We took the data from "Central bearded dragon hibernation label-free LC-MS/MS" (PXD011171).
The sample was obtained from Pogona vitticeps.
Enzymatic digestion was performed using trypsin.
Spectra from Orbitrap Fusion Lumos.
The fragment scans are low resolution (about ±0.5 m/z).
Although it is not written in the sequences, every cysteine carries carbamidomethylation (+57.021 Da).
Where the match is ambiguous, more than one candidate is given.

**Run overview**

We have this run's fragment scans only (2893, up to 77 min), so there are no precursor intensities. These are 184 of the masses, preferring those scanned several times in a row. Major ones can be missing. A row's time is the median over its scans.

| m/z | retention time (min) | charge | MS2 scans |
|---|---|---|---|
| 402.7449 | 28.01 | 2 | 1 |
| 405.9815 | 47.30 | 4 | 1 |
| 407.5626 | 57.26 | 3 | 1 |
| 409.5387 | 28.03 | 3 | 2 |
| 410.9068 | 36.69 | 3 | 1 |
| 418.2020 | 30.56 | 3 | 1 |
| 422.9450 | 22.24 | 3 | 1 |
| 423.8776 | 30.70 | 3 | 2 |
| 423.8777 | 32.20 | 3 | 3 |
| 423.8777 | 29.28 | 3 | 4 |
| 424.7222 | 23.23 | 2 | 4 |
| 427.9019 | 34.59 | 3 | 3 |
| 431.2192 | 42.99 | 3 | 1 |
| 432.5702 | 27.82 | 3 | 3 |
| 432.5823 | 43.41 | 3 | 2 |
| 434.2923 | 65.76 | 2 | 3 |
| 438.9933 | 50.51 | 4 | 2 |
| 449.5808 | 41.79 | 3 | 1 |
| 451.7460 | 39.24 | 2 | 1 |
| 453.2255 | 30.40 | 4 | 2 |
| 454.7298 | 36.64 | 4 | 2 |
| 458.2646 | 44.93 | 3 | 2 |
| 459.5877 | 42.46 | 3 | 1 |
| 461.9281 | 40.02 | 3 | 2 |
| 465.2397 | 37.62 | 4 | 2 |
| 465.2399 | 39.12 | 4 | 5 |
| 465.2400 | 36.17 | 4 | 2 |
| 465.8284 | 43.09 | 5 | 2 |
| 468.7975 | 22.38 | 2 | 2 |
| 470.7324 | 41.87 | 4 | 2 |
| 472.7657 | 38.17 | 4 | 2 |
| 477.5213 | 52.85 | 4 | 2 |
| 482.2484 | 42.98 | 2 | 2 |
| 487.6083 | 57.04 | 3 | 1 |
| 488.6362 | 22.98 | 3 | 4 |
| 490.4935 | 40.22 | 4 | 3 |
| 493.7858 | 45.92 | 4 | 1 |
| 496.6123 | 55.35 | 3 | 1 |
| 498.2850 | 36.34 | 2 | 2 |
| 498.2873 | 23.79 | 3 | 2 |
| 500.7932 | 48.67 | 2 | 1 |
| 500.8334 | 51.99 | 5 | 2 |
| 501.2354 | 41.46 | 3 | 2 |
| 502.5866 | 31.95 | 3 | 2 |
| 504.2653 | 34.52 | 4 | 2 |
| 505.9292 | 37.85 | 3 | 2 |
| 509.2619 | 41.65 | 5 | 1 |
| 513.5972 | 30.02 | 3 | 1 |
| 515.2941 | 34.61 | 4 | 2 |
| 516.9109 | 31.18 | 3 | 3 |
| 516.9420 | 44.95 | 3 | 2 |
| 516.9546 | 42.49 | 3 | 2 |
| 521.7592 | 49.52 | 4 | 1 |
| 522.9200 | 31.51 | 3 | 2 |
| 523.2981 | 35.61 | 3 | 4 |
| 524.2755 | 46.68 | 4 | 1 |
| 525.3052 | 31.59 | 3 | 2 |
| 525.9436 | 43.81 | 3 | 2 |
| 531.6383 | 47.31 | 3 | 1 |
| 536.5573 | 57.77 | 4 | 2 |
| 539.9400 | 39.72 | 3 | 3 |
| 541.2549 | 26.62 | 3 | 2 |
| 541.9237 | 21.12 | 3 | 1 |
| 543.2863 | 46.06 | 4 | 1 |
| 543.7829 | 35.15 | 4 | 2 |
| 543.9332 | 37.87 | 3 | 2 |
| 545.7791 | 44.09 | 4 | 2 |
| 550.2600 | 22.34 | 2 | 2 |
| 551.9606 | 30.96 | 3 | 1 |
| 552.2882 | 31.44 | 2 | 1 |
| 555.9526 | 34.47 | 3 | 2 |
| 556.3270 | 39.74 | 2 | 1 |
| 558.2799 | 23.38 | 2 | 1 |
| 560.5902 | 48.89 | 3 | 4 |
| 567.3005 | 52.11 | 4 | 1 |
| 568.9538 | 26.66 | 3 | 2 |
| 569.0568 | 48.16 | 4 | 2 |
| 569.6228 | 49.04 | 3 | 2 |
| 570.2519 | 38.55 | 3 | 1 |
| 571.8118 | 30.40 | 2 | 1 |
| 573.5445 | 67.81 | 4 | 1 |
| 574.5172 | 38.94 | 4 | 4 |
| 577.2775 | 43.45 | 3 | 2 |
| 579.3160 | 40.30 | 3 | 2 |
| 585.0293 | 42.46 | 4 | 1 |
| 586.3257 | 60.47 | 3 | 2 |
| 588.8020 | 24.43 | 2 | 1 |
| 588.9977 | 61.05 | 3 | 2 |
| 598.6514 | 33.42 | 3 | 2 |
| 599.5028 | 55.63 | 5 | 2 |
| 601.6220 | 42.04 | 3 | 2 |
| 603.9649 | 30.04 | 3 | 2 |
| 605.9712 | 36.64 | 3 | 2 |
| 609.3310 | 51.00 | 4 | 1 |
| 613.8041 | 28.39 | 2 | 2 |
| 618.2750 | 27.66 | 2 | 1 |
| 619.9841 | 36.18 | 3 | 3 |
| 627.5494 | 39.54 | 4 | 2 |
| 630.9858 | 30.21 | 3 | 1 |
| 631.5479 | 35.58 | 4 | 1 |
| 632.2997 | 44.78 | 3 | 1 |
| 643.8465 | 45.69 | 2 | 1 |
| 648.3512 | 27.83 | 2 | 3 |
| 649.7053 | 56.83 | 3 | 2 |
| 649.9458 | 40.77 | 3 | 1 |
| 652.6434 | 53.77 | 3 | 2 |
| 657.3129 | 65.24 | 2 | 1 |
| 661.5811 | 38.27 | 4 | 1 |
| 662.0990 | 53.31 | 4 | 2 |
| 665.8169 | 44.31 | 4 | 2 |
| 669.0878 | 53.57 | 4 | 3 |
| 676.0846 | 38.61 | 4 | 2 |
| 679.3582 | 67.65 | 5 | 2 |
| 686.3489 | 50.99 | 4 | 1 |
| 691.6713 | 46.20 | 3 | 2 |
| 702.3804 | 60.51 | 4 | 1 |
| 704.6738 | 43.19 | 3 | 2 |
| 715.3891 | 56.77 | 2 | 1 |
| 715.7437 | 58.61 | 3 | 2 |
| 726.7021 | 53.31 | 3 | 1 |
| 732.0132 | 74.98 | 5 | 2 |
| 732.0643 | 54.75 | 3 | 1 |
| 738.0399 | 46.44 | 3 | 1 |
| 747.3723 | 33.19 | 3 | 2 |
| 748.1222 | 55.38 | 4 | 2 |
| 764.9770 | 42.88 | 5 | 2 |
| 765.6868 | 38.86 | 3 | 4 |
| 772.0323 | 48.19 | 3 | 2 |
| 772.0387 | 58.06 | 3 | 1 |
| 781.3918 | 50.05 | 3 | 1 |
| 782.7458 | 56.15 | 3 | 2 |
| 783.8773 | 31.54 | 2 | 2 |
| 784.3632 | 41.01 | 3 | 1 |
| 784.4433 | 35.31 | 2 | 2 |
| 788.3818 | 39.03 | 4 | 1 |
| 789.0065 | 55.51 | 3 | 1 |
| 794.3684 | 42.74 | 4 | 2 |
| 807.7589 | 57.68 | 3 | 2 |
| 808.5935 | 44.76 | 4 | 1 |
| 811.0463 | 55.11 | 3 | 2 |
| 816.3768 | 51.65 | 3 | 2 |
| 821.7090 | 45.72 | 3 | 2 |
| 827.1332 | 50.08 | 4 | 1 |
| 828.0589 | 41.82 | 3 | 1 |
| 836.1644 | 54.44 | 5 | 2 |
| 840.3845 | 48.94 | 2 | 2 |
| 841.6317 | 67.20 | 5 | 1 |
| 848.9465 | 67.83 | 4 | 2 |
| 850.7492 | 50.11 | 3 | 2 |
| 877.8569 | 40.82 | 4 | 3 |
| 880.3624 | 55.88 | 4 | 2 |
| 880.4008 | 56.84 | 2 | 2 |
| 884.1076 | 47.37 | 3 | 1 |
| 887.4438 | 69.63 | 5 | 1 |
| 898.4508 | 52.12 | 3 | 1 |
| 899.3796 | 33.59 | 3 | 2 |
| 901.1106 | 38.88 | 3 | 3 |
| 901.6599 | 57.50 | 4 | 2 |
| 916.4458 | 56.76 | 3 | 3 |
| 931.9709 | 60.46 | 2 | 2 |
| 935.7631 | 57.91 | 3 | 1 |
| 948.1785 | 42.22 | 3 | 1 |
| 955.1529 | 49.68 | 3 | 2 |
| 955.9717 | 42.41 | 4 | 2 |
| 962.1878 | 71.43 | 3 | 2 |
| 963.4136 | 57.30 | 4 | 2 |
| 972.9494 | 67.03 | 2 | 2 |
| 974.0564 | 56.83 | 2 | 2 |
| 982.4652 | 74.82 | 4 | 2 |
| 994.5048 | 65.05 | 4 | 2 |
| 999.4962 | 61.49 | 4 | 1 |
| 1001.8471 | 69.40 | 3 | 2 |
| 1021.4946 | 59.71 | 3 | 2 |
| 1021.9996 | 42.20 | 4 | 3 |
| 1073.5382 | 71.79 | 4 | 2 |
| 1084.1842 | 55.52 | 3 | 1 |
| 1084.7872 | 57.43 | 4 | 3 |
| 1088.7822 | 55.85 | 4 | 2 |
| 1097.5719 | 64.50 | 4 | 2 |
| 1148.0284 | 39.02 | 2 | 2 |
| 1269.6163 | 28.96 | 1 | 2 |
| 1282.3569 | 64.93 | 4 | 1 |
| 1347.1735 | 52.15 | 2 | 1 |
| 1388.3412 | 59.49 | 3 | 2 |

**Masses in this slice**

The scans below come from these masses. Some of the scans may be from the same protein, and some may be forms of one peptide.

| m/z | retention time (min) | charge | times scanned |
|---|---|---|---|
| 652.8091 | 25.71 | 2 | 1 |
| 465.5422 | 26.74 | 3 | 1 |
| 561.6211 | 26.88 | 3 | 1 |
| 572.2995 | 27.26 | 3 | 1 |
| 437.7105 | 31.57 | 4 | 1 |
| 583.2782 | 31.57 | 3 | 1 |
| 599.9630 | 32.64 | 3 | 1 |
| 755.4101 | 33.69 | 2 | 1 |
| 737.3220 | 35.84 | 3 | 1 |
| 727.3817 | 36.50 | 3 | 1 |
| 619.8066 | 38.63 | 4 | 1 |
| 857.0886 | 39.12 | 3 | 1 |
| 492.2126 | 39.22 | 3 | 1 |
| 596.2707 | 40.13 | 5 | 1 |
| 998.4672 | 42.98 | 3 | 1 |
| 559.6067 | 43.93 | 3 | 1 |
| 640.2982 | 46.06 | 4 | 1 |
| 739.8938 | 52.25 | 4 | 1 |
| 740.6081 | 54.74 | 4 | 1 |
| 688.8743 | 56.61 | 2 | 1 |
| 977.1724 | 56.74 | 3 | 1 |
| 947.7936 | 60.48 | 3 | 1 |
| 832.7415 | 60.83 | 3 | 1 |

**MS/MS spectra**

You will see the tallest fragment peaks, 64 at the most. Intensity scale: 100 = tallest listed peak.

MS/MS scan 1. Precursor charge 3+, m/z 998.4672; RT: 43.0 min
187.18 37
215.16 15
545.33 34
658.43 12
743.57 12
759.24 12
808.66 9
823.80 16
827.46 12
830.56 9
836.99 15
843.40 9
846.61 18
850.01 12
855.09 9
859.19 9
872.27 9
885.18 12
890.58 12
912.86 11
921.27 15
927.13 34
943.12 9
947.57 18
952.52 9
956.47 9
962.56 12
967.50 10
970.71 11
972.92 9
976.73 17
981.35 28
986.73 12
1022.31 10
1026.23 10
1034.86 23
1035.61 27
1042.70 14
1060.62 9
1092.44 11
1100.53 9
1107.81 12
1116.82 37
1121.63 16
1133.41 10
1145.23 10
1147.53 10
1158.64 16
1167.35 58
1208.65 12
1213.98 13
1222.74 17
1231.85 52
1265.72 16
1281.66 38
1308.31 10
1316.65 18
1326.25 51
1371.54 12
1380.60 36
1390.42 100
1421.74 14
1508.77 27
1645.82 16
Fragment matches: [(1390.42, "y26++"), (1167.35, "y22++"), (1231.85, "y23++"), (1281.66, "y24++"), (187.18, "a2"), (1116.82, "y21++"), (545.33, "y4"), (927.13, "y26+++"), (1508.77, "y15"), (947.57, "y8"), (1316.65, "y25-H2O++"), (846.61, "y7"), (1222.74, "y23-H2O++"), (1265.72, "y12"), (823.80, "y16++"), (1121.63, "y10"), (1645.82, "y16"), (215.16, "b2"), (1421.74, "y14"), (1208.65, "y11"), (658.43, "y5"), (827.46, "b15-H2O++"), (1107.81, "y21-H2O++"), (743.57, "b13++"), (1026.23, "y20-H2O++"), (859.19, "y17++")]
Rank 1: TIESTETYSQHAHSVGGSSSTSTIPICR [99%]

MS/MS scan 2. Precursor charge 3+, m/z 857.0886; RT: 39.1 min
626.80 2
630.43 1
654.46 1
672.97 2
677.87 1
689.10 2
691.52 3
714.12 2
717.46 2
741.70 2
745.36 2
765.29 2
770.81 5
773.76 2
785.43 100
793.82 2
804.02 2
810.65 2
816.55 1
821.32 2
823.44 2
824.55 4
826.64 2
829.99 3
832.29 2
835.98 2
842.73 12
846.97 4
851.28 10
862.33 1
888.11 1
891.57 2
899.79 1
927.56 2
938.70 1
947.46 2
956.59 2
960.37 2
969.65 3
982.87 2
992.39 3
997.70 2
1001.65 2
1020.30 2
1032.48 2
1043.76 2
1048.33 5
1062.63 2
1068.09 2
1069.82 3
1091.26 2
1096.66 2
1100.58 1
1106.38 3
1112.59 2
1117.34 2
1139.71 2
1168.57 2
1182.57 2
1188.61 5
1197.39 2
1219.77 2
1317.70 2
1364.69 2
Fragment matches: [(785.43, "y22+++"), (851.28, "parent-H2O+++"), (1188.61, "y12"), (992.39, "y10"), (691.52, "b12++"), (969.65, "y18++"), (1020.30, "y19++"), (823.44, "y23+++"), (1062.63, "b20++"), (891.57, "y9")]
Rank 1: TDTRGTYSTLREPVTSSSPSSPSR [99%]

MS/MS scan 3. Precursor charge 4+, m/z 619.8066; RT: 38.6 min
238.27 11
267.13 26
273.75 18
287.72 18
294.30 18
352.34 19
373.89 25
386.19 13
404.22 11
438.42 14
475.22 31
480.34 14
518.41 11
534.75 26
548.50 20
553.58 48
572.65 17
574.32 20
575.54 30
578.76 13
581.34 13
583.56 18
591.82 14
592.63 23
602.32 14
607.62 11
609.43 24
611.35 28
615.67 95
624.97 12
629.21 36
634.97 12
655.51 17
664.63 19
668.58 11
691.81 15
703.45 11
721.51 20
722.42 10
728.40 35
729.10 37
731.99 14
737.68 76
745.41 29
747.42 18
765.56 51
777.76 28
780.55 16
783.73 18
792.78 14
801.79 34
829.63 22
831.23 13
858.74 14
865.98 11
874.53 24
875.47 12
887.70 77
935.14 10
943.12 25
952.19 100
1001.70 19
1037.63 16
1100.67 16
Fragment matches: [(952.19, "y16++"), (887.70, "y15++"), (737.68, "y19+++"), (728.40, "b19+++ or y6-H2O"), (801.79, "y13++ or b14++"), (475.22, "b4"), (575.54, "b10++"), (745.41, "b13++"), (267.13, "b2"), (373.89, "y6++"), (874.53, "y7"), (609.43, "y5"), (721.51, "y12++"), (574.32, "b5"), (352.34, "b6++"), (664.63, "y11++"), (1001.70, "y17++"), (294.30, "y2"), (287.72, "b5++"), (1100.67, "y9"), (438.42, "b8++"), (480.34, "y4"), (386.19, "b3-H2O"), (624.97, "b11++"), (404.22, "b3"), (518.41, "b9++"), (865.98, "b15++"), (238.27, "b4++"), (703.45, "b6")]
Rank 1: HEHAVEGDCNVKLLKHEGEFK [99%]

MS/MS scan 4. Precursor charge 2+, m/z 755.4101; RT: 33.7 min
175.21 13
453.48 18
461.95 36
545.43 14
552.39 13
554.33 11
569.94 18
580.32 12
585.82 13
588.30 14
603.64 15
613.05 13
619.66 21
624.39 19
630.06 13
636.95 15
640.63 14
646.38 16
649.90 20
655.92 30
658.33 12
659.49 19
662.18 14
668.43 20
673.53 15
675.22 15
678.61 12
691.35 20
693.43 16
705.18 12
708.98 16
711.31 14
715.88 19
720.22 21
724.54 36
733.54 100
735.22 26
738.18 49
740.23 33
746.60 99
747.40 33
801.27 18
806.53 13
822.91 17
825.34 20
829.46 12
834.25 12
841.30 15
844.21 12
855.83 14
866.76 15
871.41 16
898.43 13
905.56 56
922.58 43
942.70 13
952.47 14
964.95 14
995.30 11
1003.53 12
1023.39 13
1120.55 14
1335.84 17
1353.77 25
Fragment matches: [(746.60, "parent-H2O++"), (922.58, "y9"), (461.95, "y9++"), (825.34, "y8"), (668.43, "b7-NH3 or b14++"), (624.39, "y6-NH3"), (1335.84, "b14"), (1120.55, "y11-NH3"), (588.30, "b6"), (711.31, "y7-NH3"), (1023.39, "b11 or y10"), (175.21, "y1"), (705.18, "y14++")]
Rank 1: TVATNTPPSPGVGRR [90%]

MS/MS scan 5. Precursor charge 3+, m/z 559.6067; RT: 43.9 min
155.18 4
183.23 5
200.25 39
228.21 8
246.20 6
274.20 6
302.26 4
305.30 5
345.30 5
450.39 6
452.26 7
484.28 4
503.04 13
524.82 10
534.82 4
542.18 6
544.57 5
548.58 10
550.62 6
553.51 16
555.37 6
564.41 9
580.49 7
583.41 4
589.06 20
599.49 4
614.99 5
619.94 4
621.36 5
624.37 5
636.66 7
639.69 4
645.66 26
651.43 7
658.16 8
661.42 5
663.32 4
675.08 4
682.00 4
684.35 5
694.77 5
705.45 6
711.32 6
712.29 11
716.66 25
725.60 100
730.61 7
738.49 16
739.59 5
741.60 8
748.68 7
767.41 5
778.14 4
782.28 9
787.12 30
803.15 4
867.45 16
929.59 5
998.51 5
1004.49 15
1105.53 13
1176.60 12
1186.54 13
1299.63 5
Fragment matches: [(725.60, "y13++"), (200.25, "a2 or y2-H2O"), (645.66, "y12++"), (716.66, "y13-H2O++"), (589.06, "y11++"), (553.51, "y10++"), (867.45, "y8"), (738.49, "y7"), (1004.49, "y9"), (503.04, "y9++"), (1105.53, "y10"), (1176.60, "y11"), (782.28, "y14++"), (228.21, "b2"), (651.43, "y6"), (730.61, "b13++"), (452.26, "y4"), (555.37, "b5-NH3"), (305.30, "y3"), (739.59, "y7 isotope")]
Rank 1: NICLATHESAQFSAK [99%]

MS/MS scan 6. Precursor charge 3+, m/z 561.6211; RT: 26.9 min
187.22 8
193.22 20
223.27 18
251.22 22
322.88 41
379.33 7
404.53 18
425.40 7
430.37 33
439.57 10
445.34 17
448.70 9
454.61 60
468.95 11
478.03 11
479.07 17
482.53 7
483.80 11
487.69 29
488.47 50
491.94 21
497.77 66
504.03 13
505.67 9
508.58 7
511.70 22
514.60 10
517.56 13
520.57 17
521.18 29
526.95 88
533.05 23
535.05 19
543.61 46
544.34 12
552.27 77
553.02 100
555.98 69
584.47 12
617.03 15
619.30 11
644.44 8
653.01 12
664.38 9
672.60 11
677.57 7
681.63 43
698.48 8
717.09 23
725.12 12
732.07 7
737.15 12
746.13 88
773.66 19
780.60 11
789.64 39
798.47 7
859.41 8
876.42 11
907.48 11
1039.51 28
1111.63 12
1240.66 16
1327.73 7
Fragment matches: [(746.13, "b12++"), (526.95, "b13+++"), (555.98, "parent-H2O+++"), (497.77, "b12+++"), (454.61, "b11+++"), (681.63, "b11++"), (322.88, "b5++"), (789.64, "b13++"), (1039.51, "y9"), (533.05, "b8++"), (717.09, "y12++"), (251.22, "b2"), (193.22, "y2"), (773.66, "y13++"), (404.53, "b6++"), (223.27, "a2"), (520.57, "y9++"), (617.03, "b10++"), (584.47, "y10++"), (653.01, "y11++"), (737.15, "b12-H2O++"), (672.60, "b11-H2O++"), (468.95, "b7++"), (876.42, "y8"), (619.30, "y6"), (780.60, "b13-H2O++"), (644.44, "b5"), (859.41, "y8-NH3"), (379.33, "b3")]
Rank 1: HIKHKYEKPAEESS [99%]

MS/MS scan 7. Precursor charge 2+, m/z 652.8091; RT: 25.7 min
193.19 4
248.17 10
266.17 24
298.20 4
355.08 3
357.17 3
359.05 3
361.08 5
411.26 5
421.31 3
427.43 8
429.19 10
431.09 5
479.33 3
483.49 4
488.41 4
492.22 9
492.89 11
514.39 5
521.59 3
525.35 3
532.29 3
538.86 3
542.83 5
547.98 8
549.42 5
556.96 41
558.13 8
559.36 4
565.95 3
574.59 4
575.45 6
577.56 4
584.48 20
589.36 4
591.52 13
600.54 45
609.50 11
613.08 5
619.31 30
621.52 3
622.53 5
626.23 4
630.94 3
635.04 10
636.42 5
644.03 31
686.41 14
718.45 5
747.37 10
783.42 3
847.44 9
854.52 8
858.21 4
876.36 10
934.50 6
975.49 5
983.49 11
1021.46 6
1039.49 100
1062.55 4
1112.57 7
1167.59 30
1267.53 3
Compared with scan 6, the neutral mass is about 378.24 Da lighter. Shared peaks include scan 6's y2, y6, y8, y9 and y10++. Shifted by that mass, divided by the ion's charge: scan 6's b5 to 266.17 (b2 here), b11++ to 492.22 (b8++ here), b12++ to 556.96 (b9++ here), b13++ to 600.54 (b10++ here).
Fragment matches: [(1039.49, "y9"), (600.54, "b10++"), (556.96, "b9++"), (644.03, "parent-H2O++"), (1167.59, "y10"), (619.31, "y6"), (266.17, "b2"), (584.48, "y10++"), (686.41, "b5"), (983.49, "b8"), (876.36, "y8"), (248.17, "b2-H2O"), (747.37, "y7"), (429.19, "b3"), (492.22, "b8++"), (547.98, "b9-H2O++"), (854.52, "b7"), (1112.57, "b9"), (1021.46, "y9-H2O"), (411.26, "b3-H2O"), (193.19, "y2"), (783.42, "b6")]
Rank 1: HKYEKPAEESS [99%]

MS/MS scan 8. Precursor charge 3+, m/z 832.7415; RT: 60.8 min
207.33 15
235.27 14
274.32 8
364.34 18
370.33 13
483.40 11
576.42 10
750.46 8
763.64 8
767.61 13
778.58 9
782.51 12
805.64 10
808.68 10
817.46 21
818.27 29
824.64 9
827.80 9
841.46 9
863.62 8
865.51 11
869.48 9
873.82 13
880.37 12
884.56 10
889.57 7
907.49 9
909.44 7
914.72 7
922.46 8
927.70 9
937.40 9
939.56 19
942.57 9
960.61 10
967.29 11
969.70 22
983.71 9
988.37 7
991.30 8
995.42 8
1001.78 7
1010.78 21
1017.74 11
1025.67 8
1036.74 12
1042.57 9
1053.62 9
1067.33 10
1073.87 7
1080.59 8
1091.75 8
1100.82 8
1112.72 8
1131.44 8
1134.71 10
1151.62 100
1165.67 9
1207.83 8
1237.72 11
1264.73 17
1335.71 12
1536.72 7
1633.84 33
Fragment matches: [(1151.62, "y10"), (1633.84, "y15"), (817.46, "y15++"), (1010.78, "y19++"), (939.56, "y8"), (364.34, "b3"), (1264.73, "y11"), (235.27, "b2"), (767.61, "y6"), (1335.71, "y12"), (967.29, "y18++"), (865.51, "b17++ or y7-NH3"), (576.42, "y10++"), (1067.33, "y20++"), (960.61, "b9"), (942.57, "b9-H2O"), (1131.44, "y21++"), (922.46, "y8-NH3"), (863.62, "b8"), (274.32, "y2"), (1001.78, "y19-H2O++"), (1536.72, "y14")]
Rank 1: SFEISGEIPSNALPDGDFKMSVR [99%]

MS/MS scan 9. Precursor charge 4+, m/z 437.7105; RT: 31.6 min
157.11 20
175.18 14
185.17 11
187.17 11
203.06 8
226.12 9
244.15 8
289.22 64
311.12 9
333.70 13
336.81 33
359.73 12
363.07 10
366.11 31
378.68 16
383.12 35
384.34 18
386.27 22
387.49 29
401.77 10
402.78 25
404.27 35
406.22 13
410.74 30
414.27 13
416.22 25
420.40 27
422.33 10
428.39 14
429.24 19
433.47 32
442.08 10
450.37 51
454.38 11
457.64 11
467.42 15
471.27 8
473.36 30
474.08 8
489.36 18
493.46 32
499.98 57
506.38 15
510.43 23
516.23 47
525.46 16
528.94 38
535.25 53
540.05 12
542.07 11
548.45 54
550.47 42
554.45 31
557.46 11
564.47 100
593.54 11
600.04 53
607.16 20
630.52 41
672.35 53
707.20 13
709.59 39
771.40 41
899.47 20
Fragment matches: [(289.22, "y2"), (499.98, "y8++"), (535.25, "y4"), (672.35, "y5"), (450.37, "y7++"), (516.23, "y13+++"), (550.47, "y9++"), (630.52, "y10++"), (771.40, "y6"), (709.59, "y12++"), (404.27, "y3"), (336.81, "y5++"), (433.47, "parent-H2O++++"), (554.45, "y14+++"), (416.22, "b8-H2O++"), (386.27, "y3-H2O or y6++"), (157.11, "y1-H2O"), (899.47, "y7"), (489.36, "b5 or b9++"), (175.18, "y1"), (203.06, "b2"), (471.27, "b5-H2O")]
Rank 1: SDKGTCTVKVHMDNR [99%]

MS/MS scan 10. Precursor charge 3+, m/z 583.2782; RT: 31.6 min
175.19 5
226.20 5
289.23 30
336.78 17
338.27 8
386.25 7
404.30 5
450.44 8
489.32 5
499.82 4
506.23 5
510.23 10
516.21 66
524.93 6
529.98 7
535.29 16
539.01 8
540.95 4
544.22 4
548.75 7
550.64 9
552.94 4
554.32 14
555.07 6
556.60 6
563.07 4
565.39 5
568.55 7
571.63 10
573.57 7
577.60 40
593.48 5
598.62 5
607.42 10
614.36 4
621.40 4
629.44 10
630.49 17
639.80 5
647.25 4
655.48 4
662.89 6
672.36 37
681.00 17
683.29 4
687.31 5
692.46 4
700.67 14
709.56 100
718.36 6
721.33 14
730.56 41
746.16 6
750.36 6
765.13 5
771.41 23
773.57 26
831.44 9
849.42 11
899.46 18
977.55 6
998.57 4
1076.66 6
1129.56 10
Same neutral mass as scan 9, in a different charge state and at about the same time. Shared peaks include that scan's y7, y7++, y8++, y9++, y10++, y12++, y13+++ and y14+++.
Fragment matches: [(709.56, "y12++"), (516.21, "y13+++"), (730.56, "b13++"), (577.60, "parent-H2O+++"), (672.36, "y5"), (289.23, "y2"), (773.57, "y13++"), (771.41, "y6"), (899.46, "y7"), (681.00, "y11++"), (630.49, "y10++"), (336.78, "y5++"), (535.29, "y4"), (721.33, "b13-H2O++"), (554.32, "y14+++"), (849.42, "b8"), (607.42, "b11++"), (550.64, "y9++"), (539.01, "b10++"), (450.44, "y7++"), (750.36, "b7"), (977.55, "b9"), (1076.66, "b10"), (404.30, "y3"), (499.82, "y8++"), (998.57, "y8")]
Rank 1: SDKGTCTVKVHMDNR [99%]

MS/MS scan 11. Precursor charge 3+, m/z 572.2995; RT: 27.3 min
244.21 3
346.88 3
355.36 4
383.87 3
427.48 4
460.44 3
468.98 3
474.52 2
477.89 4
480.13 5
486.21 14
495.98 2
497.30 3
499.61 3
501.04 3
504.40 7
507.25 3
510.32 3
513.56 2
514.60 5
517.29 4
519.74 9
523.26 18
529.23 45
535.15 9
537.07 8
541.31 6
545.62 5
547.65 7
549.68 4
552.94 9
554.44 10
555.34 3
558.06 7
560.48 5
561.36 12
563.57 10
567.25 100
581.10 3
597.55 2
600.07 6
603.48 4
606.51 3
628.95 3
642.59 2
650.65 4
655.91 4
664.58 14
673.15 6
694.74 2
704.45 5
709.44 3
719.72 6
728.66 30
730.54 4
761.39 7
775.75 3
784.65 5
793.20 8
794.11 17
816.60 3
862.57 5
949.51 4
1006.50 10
Fragment matches: [(794.11, "y15++"), (486.21, "y4-H2O"), (1006.50, "y10"), (554.44, "b5-H2O"), (563.57, "y11-H2O++"), (761.39, "y7"), (704.45, "y6"), (862.57, "y8"), (949.51, "y9"), (477.89, "b9++"), (709.44, "b6"), (628.95, "y12++"), (606.51, "b12++")]
Rank 1: KKDSLHGSTGTVNTNR [99%]

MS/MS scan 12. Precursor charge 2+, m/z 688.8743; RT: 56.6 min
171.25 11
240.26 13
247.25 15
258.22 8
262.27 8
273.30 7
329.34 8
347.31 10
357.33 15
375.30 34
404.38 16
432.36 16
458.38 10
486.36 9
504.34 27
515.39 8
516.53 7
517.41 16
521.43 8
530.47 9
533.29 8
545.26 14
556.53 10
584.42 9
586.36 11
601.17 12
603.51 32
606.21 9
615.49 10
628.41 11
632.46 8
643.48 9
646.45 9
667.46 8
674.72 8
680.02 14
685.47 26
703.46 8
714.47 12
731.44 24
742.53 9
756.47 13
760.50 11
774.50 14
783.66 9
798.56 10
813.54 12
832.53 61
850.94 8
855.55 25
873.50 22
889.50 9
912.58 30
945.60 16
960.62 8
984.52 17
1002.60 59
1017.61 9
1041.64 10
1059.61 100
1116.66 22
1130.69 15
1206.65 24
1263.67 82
Fragment matches: [(1059.61, "y10"), (1263.67, "y12"), (832.53, "y7"), (1002.60, "y9"), (375.30, "y3 or b4"), (603.51, "y5"), (504.34, "y4"), (855.55, "b9-H2O"), (1206.65, "y11"), (731.44, "y6"), (873.50, "b9"), (984.52, "b10-H2O or y9-H2O"), (517.41, "a6"), (432.36, "b5"), (945.60, "y8"), (404.38, "a5"), (1130.69, "b11"), (247.25, "y2"), (680.02, "parent-H2O++"), (545.26, "b6"), (774.50, "b8"), (756.47, "b8-H2O"), (714.47, "y6-NH3"), (628.41, "b7-H2O"), (586.36, "y5-NH3"), (171.25, "b2"), (1041.64, "y10-H2O"), (615.49, "b12++"), (347.31, "a4"), (530.47, "y10++"), (486.36, "y4-H2O"), (646.45, "b7"), (632.46, "y12++")]
Rank 1: IGFGGLTQVEKVE [99%]

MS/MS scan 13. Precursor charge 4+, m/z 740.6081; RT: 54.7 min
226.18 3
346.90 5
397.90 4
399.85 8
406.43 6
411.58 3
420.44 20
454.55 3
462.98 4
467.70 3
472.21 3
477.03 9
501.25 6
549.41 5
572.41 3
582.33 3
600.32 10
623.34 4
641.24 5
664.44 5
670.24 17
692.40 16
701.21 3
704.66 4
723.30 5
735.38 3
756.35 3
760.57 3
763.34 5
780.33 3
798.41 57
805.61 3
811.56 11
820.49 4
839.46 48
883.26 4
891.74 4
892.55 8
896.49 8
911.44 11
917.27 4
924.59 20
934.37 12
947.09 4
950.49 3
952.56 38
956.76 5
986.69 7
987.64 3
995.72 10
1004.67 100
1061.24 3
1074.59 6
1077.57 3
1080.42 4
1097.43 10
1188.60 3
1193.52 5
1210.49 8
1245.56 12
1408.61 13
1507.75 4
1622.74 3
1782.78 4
Fragment matches: [(1004.67, "y16++"), (798.41, "y6"), (839.46, "b8"), (952.56, "b9"), (924.59, "a9"), (420.44, "b8++"), (670.24, "y16+++"), (692.40, "b7"), (1408.61, "y11"), (1245.56, "y10"), (934.37, "b17-H2O++"), (911.44, "y7"), (811.56, "a8 or y13++"), (600.32, "y4"), (995.72, "y16-H2O++"), (477.03, "b9++"), (399.85, "y6++"), (1074.59, "y8"), (346.90, "b7++"), (1507.75, "y12"), (1782.78, "y14"), (947.09, "y15-H2O++"), (623.34, "y10++"), (780.33, "y6-H2O"), (1188.60, "y9"), (1622.74, "y13"), (701.21, "y5"), (1061.24, "y17++"), (582.33, "y4-H2O"), (472.21, "y3")]
Rank 1: GPRPVGQFIPQCDVYGNYLPTQCHR [99%]

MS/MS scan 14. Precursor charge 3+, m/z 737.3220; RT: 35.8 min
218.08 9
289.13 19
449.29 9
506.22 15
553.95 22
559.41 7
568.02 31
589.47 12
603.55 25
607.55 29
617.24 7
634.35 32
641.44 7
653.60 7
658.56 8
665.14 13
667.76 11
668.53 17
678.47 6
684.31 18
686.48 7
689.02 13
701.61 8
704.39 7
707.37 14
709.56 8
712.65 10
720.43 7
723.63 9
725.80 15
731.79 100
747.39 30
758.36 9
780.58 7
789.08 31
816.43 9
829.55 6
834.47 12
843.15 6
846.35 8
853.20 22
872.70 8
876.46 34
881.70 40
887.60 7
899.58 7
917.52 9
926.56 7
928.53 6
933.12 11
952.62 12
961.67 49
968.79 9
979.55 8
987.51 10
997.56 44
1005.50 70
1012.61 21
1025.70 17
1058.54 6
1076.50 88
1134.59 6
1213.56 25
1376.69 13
Fragment matches: [(1076.50, "y9"), (1005.50, "y8"), (961.67, "y16++"), (881.70, "y15++"), (876.46, "y7"), (634.35, "y5"), (789.08, "y13++ or b14++"), (568.02, "b10++"), (747.39, "y6"), (607.55, "y10++"), (1213.56, "y10"), (603.55, "b11++"), (853.20, "y14++ or b15++"), (289.13, "b3"), (684.31, "y18+++"), (1025.70, "y18++"), (506.22, "y4 or b5"), (707.37, "a7"), (1376.69, "y11"), (689.02, "y11++"), (665.14, "y17+++"), (834.47, "b8"), (952.62, "y16-H2O++"), (933.12, "b16++"), (667.76, "b12++"), (987.51, "y8-H2O"), (218.08, "b2"), (449.29, "b4"), (816.43, "b8-H2O"), (872.70, "y15-H2O++"), (979.55, "b9-H2O"), (641.44, "y16+++"), (1134.59, "b10"), (1058.54, "y9-H2O")]
Rank 1: CGACGKTVYHAEEIQCNGR [99%]

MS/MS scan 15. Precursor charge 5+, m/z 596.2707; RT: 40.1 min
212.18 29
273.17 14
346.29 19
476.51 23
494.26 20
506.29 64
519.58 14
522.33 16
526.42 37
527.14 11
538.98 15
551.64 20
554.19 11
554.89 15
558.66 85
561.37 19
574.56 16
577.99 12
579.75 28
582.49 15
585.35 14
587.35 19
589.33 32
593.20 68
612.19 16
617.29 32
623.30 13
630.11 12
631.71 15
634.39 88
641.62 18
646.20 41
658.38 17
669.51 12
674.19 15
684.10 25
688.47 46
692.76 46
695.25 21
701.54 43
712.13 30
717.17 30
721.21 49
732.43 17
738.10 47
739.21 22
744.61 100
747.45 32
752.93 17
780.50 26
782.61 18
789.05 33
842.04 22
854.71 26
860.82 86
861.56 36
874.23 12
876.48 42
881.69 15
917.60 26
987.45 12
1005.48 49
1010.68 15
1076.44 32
Compared with scan 14, the neutral mass is about 767.37 Da heavier. Recurring here: scan 14's y5, y6, y7, y8, y9, y15++ and y16+++.
Fragment matches: [(744.61, "b21+++"), (634.39, "y5"), (860.82, "y24+++"), (506.29, "y4"), (1005.48, "y8"), (701.54, "b14++"), (876.48, "y7"), (526.42, "y13+++"), (789.05, "y13++"), (1076.44, "y9"), (747.45, "y6"), (589.33, "b17+++"), (212.18, "b2"), (842.04, "y23+++"), (494.26, "b5-H2O"), (346.29, "y3"), (641.62, "y16+++"), (538.98, "y9++"), (881.69, "y15++"), (623.30, "b7-NH3")]
Rank 1: PNWGGGAKCGACGKTVYHAEEIQCNGR [99%]

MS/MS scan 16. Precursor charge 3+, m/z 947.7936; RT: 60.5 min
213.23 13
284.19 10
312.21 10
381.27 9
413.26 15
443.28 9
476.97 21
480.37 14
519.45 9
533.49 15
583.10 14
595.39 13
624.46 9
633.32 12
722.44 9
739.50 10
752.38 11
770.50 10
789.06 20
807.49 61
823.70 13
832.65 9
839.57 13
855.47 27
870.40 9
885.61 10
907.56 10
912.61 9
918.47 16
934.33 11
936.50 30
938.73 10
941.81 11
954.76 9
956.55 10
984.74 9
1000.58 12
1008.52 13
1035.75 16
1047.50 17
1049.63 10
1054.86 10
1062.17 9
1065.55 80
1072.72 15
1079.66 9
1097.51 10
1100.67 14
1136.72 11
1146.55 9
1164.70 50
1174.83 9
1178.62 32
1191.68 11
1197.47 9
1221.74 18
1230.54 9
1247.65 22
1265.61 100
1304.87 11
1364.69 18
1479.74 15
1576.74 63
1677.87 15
Fragment matches: [(1265.61, "y11"), (1065.55, "y9 or b9"), (1576.74, "y14"), (807.49, "y7"), (1164.70, "b10"), (1178.62, "y10"), (936.50, "y8"), (855.47, "b7"), (1247.65, "b11-H2O or y11-H2O"), (476.97, "b8++"), (789.06, "y14++ or b14++"), (1364.69, "y12"), (1047.50, "y9-H2O or b9-H2O"), (918.47, "y8-H2O"), (1677.87, "y15"), (533.49, "b9++ or y9++"), (1479.74, "y13"), (480.37, "y4"), (583.10, "b10++"), (595.39, "y5"), (839.57, "y15++"), (823.70, "b15-H2O++"), (633.32, "y11++ or b11++"), (941.81, "parent-H2O+++"), (739.50, "b13++"), (1049.63, "y19-H2O++"), (1146.55, "b10-H2O"), (443.28, "b4"), (832.65, "b15++")]
Rank 1: CPGKPWEPIVTPDVSIEEPDDLGYK [99%]

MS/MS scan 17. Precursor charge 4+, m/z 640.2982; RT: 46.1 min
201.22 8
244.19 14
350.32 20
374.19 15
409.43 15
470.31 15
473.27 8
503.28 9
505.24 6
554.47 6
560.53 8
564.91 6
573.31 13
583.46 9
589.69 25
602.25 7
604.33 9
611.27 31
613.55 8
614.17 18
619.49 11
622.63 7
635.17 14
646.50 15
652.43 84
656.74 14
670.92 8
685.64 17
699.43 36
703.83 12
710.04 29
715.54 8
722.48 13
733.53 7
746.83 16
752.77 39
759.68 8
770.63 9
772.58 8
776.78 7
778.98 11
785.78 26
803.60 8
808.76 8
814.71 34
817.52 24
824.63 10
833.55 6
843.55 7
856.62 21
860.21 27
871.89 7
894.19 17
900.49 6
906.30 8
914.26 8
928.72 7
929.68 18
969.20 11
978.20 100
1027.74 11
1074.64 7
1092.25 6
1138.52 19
Fragment matches: [(978.20, "y18++"), (652.43, "y18+++"), (817.52, "y7"), (929.68, "y17++"), (894.19, "y16++"), (685.64, "y19+++"), (470.31, "y4"), (409.43, "y7++"), (244.19, "y2"), (778.98, "y14++"), (969.20, "y18-H2O++"), (1027.74, "y19++"), (583.46, "y5"), (604.33, "b5"), (772.58, "b21+++ or b7"), (670.92, "y12++"), (843.55, "y15++"), (1074.64, "y10"), (602.25, "y11++"), (505.24, "b4"), (1092.25, "y20++")]
Rank 1: MN[Deamidated]EEVPATESEHETGVPHLPEPK [95%]

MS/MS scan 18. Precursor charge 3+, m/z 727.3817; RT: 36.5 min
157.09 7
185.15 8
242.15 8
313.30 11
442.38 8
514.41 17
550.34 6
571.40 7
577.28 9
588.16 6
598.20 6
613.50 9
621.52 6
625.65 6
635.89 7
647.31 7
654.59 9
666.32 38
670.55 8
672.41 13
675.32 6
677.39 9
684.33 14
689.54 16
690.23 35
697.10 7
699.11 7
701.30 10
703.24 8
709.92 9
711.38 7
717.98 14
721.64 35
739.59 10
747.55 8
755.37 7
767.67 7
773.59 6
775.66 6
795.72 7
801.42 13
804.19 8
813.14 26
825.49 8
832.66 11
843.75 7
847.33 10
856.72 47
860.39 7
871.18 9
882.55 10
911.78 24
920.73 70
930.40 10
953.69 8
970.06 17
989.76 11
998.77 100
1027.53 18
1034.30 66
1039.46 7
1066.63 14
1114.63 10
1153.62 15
Fragment matches: [(998.77, "y18++"), (920.73, "y16++"), (1034.30, "y19++"), (856.72, "y15++"), (666.32, "y18+++"), (690.23, "b13++"), (721.64, "parent-H2O+++"), (813.14, "y14++"), (1027.53, "y9"), (970.06, "y17++"), (514.41, "y9++"), (1153.62, "b11"), (1066.63, "b10"), (801.42, "y7"), (672.41, "y6"), (989.76, "y18-H2O++"), (930.40, "y8"), (1114.63, "y10"), (577.28, "b11++"), (677.39, "y12-H2O++"), (242.15, "b3"), (185.15, "b2"), (442.38, "y4"), (571.40, "y5")]
Rank 1: IAGVQSPREKSPEETEAPVR [99%]

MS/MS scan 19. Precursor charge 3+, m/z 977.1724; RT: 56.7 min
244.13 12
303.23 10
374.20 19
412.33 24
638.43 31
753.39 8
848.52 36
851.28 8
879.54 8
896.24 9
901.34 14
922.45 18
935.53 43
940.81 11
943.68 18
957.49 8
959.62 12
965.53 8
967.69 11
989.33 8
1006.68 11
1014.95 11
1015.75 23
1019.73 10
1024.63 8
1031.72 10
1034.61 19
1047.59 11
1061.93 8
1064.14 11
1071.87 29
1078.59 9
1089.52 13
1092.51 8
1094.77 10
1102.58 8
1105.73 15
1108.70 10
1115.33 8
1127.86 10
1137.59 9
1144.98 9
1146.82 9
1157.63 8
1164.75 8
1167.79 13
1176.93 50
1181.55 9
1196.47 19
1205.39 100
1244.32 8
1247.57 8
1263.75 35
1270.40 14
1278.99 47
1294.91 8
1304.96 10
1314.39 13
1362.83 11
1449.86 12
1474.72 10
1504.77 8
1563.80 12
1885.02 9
Fragment matches: [(1205.39, "y25++"), (1176.93, "y24++"), (1278.99, "y26++"), (935.53, "y9"), (848.52, "y8"), (1263.75, "y13"), (638.43, "y6"), (1071.87, "y22++"), (412.33, "y4"), (1034.61, "y10"), (374.20, "b4"), (1105.73, "y11"), (1314.39, "y27++"), (1167.79, "y24-H2O++"), (1563.80, "y16"), (1449.86, "y15"), (244.13, "y2"), (1014.95, "y21++"), (1362.83, "y14"), (303.23, "b3"), (1885.02, "y19"), (1146.82, "b24++"), (1137.59, "b24-H2O++"), (851.28, "y17++")]
Rank 1: STNAFGPILGSPSHNSVGTAVSPLPEPAPK [99%]

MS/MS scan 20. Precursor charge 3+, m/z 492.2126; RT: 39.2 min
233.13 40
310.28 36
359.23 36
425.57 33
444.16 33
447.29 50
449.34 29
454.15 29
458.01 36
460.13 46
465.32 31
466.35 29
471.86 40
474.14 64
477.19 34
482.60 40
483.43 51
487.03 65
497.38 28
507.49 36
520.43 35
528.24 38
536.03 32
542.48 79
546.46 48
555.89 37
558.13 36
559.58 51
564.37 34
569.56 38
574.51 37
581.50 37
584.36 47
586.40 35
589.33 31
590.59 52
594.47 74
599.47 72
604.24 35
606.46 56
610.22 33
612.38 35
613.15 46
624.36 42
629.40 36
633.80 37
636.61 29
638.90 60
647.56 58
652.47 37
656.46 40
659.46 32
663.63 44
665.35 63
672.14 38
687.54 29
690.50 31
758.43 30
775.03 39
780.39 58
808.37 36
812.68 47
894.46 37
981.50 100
Fragment matches: [(981.50, "y8"), (594.47, "y4"), (599.47, "y10++"), (665.35, "y5"), (780.39, "y6"), (447.29, "y3"), (656.46, "y11++"), (894.46, "y7"), (555.89, "y9++"), (310.28, "y2")]
Rank 1: YNSESNDAFHYK [99%]

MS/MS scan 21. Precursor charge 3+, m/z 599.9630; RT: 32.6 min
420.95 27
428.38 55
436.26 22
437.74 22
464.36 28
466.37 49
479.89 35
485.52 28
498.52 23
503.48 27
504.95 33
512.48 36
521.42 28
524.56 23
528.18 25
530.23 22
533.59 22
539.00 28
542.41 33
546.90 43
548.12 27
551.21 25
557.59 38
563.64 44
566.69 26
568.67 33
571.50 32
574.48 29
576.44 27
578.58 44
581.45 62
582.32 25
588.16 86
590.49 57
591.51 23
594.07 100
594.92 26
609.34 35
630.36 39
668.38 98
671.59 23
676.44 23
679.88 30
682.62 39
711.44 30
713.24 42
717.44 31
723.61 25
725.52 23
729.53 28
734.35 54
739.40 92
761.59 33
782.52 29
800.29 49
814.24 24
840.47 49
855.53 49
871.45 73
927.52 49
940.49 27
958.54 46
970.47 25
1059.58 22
Fragment matches: [(594.07, "parent-H2O+++"), (668.38, "y5"), (739.40, "y6"), (581.45, "y4"), (840.47, "y7"), (466.37, "y3"), (927.52, "y8"), (958.54, "b10"), (630.36, "y12++"), (609.34, "b13++"), (479.89, "b10++"), (464.36, "y8++"), (521.42, "b11-H2O++ or b5-H2O"), (420.95, "y7++ or y12+++"), (940.49, "b10-H2O"), (582.32, "y4 isotope"), (436.26, "b9++"), (530.23, "b11++"), (1059.58, "b11")]
Rank 1: GLDRPSSSASTASDYRK [99%]

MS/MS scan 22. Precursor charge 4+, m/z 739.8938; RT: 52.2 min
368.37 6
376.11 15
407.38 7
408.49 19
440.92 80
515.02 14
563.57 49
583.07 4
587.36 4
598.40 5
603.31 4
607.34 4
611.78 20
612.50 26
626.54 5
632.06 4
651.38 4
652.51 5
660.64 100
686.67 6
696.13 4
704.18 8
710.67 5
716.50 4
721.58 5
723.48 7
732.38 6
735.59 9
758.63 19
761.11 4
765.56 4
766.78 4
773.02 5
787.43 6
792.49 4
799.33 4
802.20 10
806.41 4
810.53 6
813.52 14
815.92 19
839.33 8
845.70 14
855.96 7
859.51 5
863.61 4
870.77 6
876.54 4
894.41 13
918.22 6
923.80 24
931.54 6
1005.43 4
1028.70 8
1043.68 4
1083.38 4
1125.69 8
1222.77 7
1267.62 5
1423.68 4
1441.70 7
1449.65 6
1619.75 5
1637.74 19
Fragment matches: [(660.64, "y12++"), (563.57, "y10++"), (923.80, "y26+++"), (611.78, "y11++"), (1637.74, "b16"), (758.63, "y14++"), (515.02, "y9++"), (845.70, "y16++"), (802.20, "y15++"), (1125.69, "y10"), (1028.70, "y9"), (1441.70, "b14"), (1222.77, "y11"), (810.53, "b16-H2O++"), (931.54, "y8"), (368.37, "y6++"), (1267.62, "b12"), (1619.75, "b16-H2O"), (721.58, "b14++"), (1423.68, "b14-H2O"), (1083.38, "y20++")]
Rank 1: STSDNGTETFKVSSPVPPPPPVPPIRPR [99%]

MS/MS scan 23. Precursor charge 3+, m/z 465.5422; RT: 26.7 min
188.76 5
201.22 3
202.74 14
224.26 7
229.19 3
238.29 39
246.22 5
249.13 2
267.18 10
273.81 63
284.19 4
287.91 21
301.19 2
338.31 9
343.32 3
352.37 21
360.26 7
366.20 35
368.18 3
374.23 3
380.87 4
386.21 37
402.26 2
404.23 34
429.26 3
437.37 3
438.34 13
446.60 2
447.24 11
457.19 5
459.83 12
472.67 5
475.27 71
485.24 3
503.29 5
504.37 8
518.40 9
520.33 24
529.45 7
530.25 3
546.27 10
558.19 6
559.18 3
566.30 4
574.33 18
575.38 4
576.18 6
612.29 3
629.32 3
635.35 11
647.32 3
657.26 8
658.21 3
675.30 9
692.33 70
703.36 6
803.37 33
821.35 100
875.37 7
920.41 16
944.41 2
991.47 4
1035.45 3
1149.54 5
Compared with scan 3, this peptide measures about 1081.59 Da lighter. Recurring here: scan 3's b4, b4++, b5, b5++, b6, b6++, b8++ and b9++.
Fragment matches: [(821.35, "y7"), (475.27, "b4"), (692.33, "y6"), (238.29, "b4++"), (386.21, "b3-H2O"), (404.23, "b3"), (520.33, "y4"), (287.91, "b5++"), (352.37, "b6++"), (574.33, "b5"), (920.41, "y8"), (202.74, "b3++"), (438.34, "b8++"), (459.83, "parent-H2O+++"), (447.24, "a4"), (635.35, "y5"), (546.27, "a5"), (267.18, "b2"), (518.40, "b9++"), (675.30, "y6-NH3"), (875.37, "b8"), (360.26, "y3"), (703.36, "b6"), (457.19, "b4-H2O"), (503.29, "y4-NH3"), (246.22, "y2"), (1149.54, "b10"), (991.47, "y9"), (380.87, "b7++"), (566.30, "b10-H2O++"), (1035.45, "b9"), (629.32, "y11++"), (429.26, "b8-H2O++"), (249.13, "b2-H2O"), (402.26, "y7-H2O++")]
Rank 1: HEHAVEGDCNVK [99%]

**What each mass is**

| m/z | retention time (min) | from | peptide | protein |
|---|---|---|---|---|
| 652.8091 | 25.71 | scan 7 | HKYEKPAEESS | UQCR10 |
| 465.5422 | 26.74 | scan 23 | HEHAVEGDCNVK | AHSG |
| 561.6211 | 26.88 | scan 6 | HIKHKYEKPAEESS | UQCR10 |
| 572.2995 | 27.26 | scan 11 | KKDSLHGSTGTVNTNR | TNS1 |
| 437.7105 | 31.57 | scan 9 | SDKGTCTVKVHMDNR | T-kininogen 1-like (A0A6J0V005) |
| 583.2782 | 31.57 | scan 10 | SDKGTCTVKVHMDNR | T-kininogen 1-like (A0A6J0V005) |
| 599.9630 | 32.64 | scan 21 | GLDRPSSSASTASDYRK | SORBS2 |
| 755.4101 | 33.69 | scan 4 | TVATNTPPSPGVGRR | TNS1 |
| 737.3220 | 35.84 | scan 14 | CGACGKTVYHAEEIQCNGR | CSRP3 |
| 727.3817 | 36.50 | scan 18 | IAGVQSPREKSPEETEAPVR | TNS1 |
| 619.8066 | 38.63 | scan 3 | HEHAVEGDCNVKLLKHEGEFK | AHSG |
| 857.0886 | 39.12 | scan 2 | TDTRGTYSTLREPVTSSSPSSPSR | SORBS2 |
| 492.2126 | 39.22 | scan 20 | YNSESNDAFHYK | T-kininogen 1-like (A0A6J0V005) |
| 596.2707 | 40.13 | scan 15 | PNWGGGAKCGACGKTVYHAEEIQCNGR | CSRP3 |
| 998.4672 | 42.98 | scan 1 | TIESTETYSQHAHSVGGSSSTSTIPICR | SORBS2 |
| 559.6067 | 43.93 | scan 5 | NICLATHESAQFSAK | T-kininogen 1-like (A0A6J0V005) |
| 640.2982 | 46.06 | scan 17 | MN[Deamidated]EEVPATESEHETGVPHLPEPK | T-kininogen 1-like (A0A6J0V005) |
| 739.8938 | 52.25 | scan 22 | STSDNGTETFKVSSPVPPPPPVPPIRPR | SORBS2 |
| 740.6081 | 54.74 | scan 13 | GPRPVGQFIPQCDVYGNYLPTQCHR | NID1 |
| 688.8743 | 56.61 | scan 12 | IGFGGLTQVEKVE | CSRP3 |
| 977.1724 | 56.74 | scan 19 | STNAFGPILGSPSHNSVGTAVSPLPEPAPK | TNS1 |
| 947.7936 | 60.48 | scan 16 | CPGKPWEPIVTPDVSIEEPDDLGYK | T-kininogen 1-like (A0A6J0V005) |
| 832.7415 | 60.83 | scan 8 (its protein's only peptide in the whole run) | SFEISGEIPSNALPDGDFKMSVR | Complement C4-B-like (A0ABM5FGV4) (rests on one peptide) |

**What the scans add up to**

- Scans 1, 2, 21 and 22: 4 peptides of Sorbin and SH3 domain-containing protein 2 isoform X3 (SORBS2, A0ABM5GIN2). These scans cover residues 132-159, 255-282, 338-354 and 381-404 of its 1501 residues.
- Scans 3 and 23: 2 peptides of Alpha-2-HS-glycoprotein (AHSG, A0A6J0V3W9). These scans cover residues 107-127 of its 351 residues.
- Scans 4, 11, 18 and 19: 4 peptides of Tensin-1 isoform X6 (TNS1, A0A6J0UJ36). These scans cover residues 505-520, 924-953, 1068-1087 and 1385-1399 of its 1872 residues.
- Scans 5, 9, 10, 16, 17 and 20: 5 peptides of T-kininogen 1-like (LOC110088341, A0A6J0V005). These scans cover residues 213-227, 269-280, 427-441 and 486-533 of its 556 residues.
- Scans 6 and 7: 2 peptides of Complex III subunit 9 (UQCR10, A0A6J0UBC0). These scans cover residues 54-67 of its 67 residues.
- Scans 12, 14 and 15: 3 peptides of Cysteine and glycine-rich protein 3 (CSRP3, A0A6J0SQ70). These scans cover residues 2-28 and 182-194 of its 194 residues.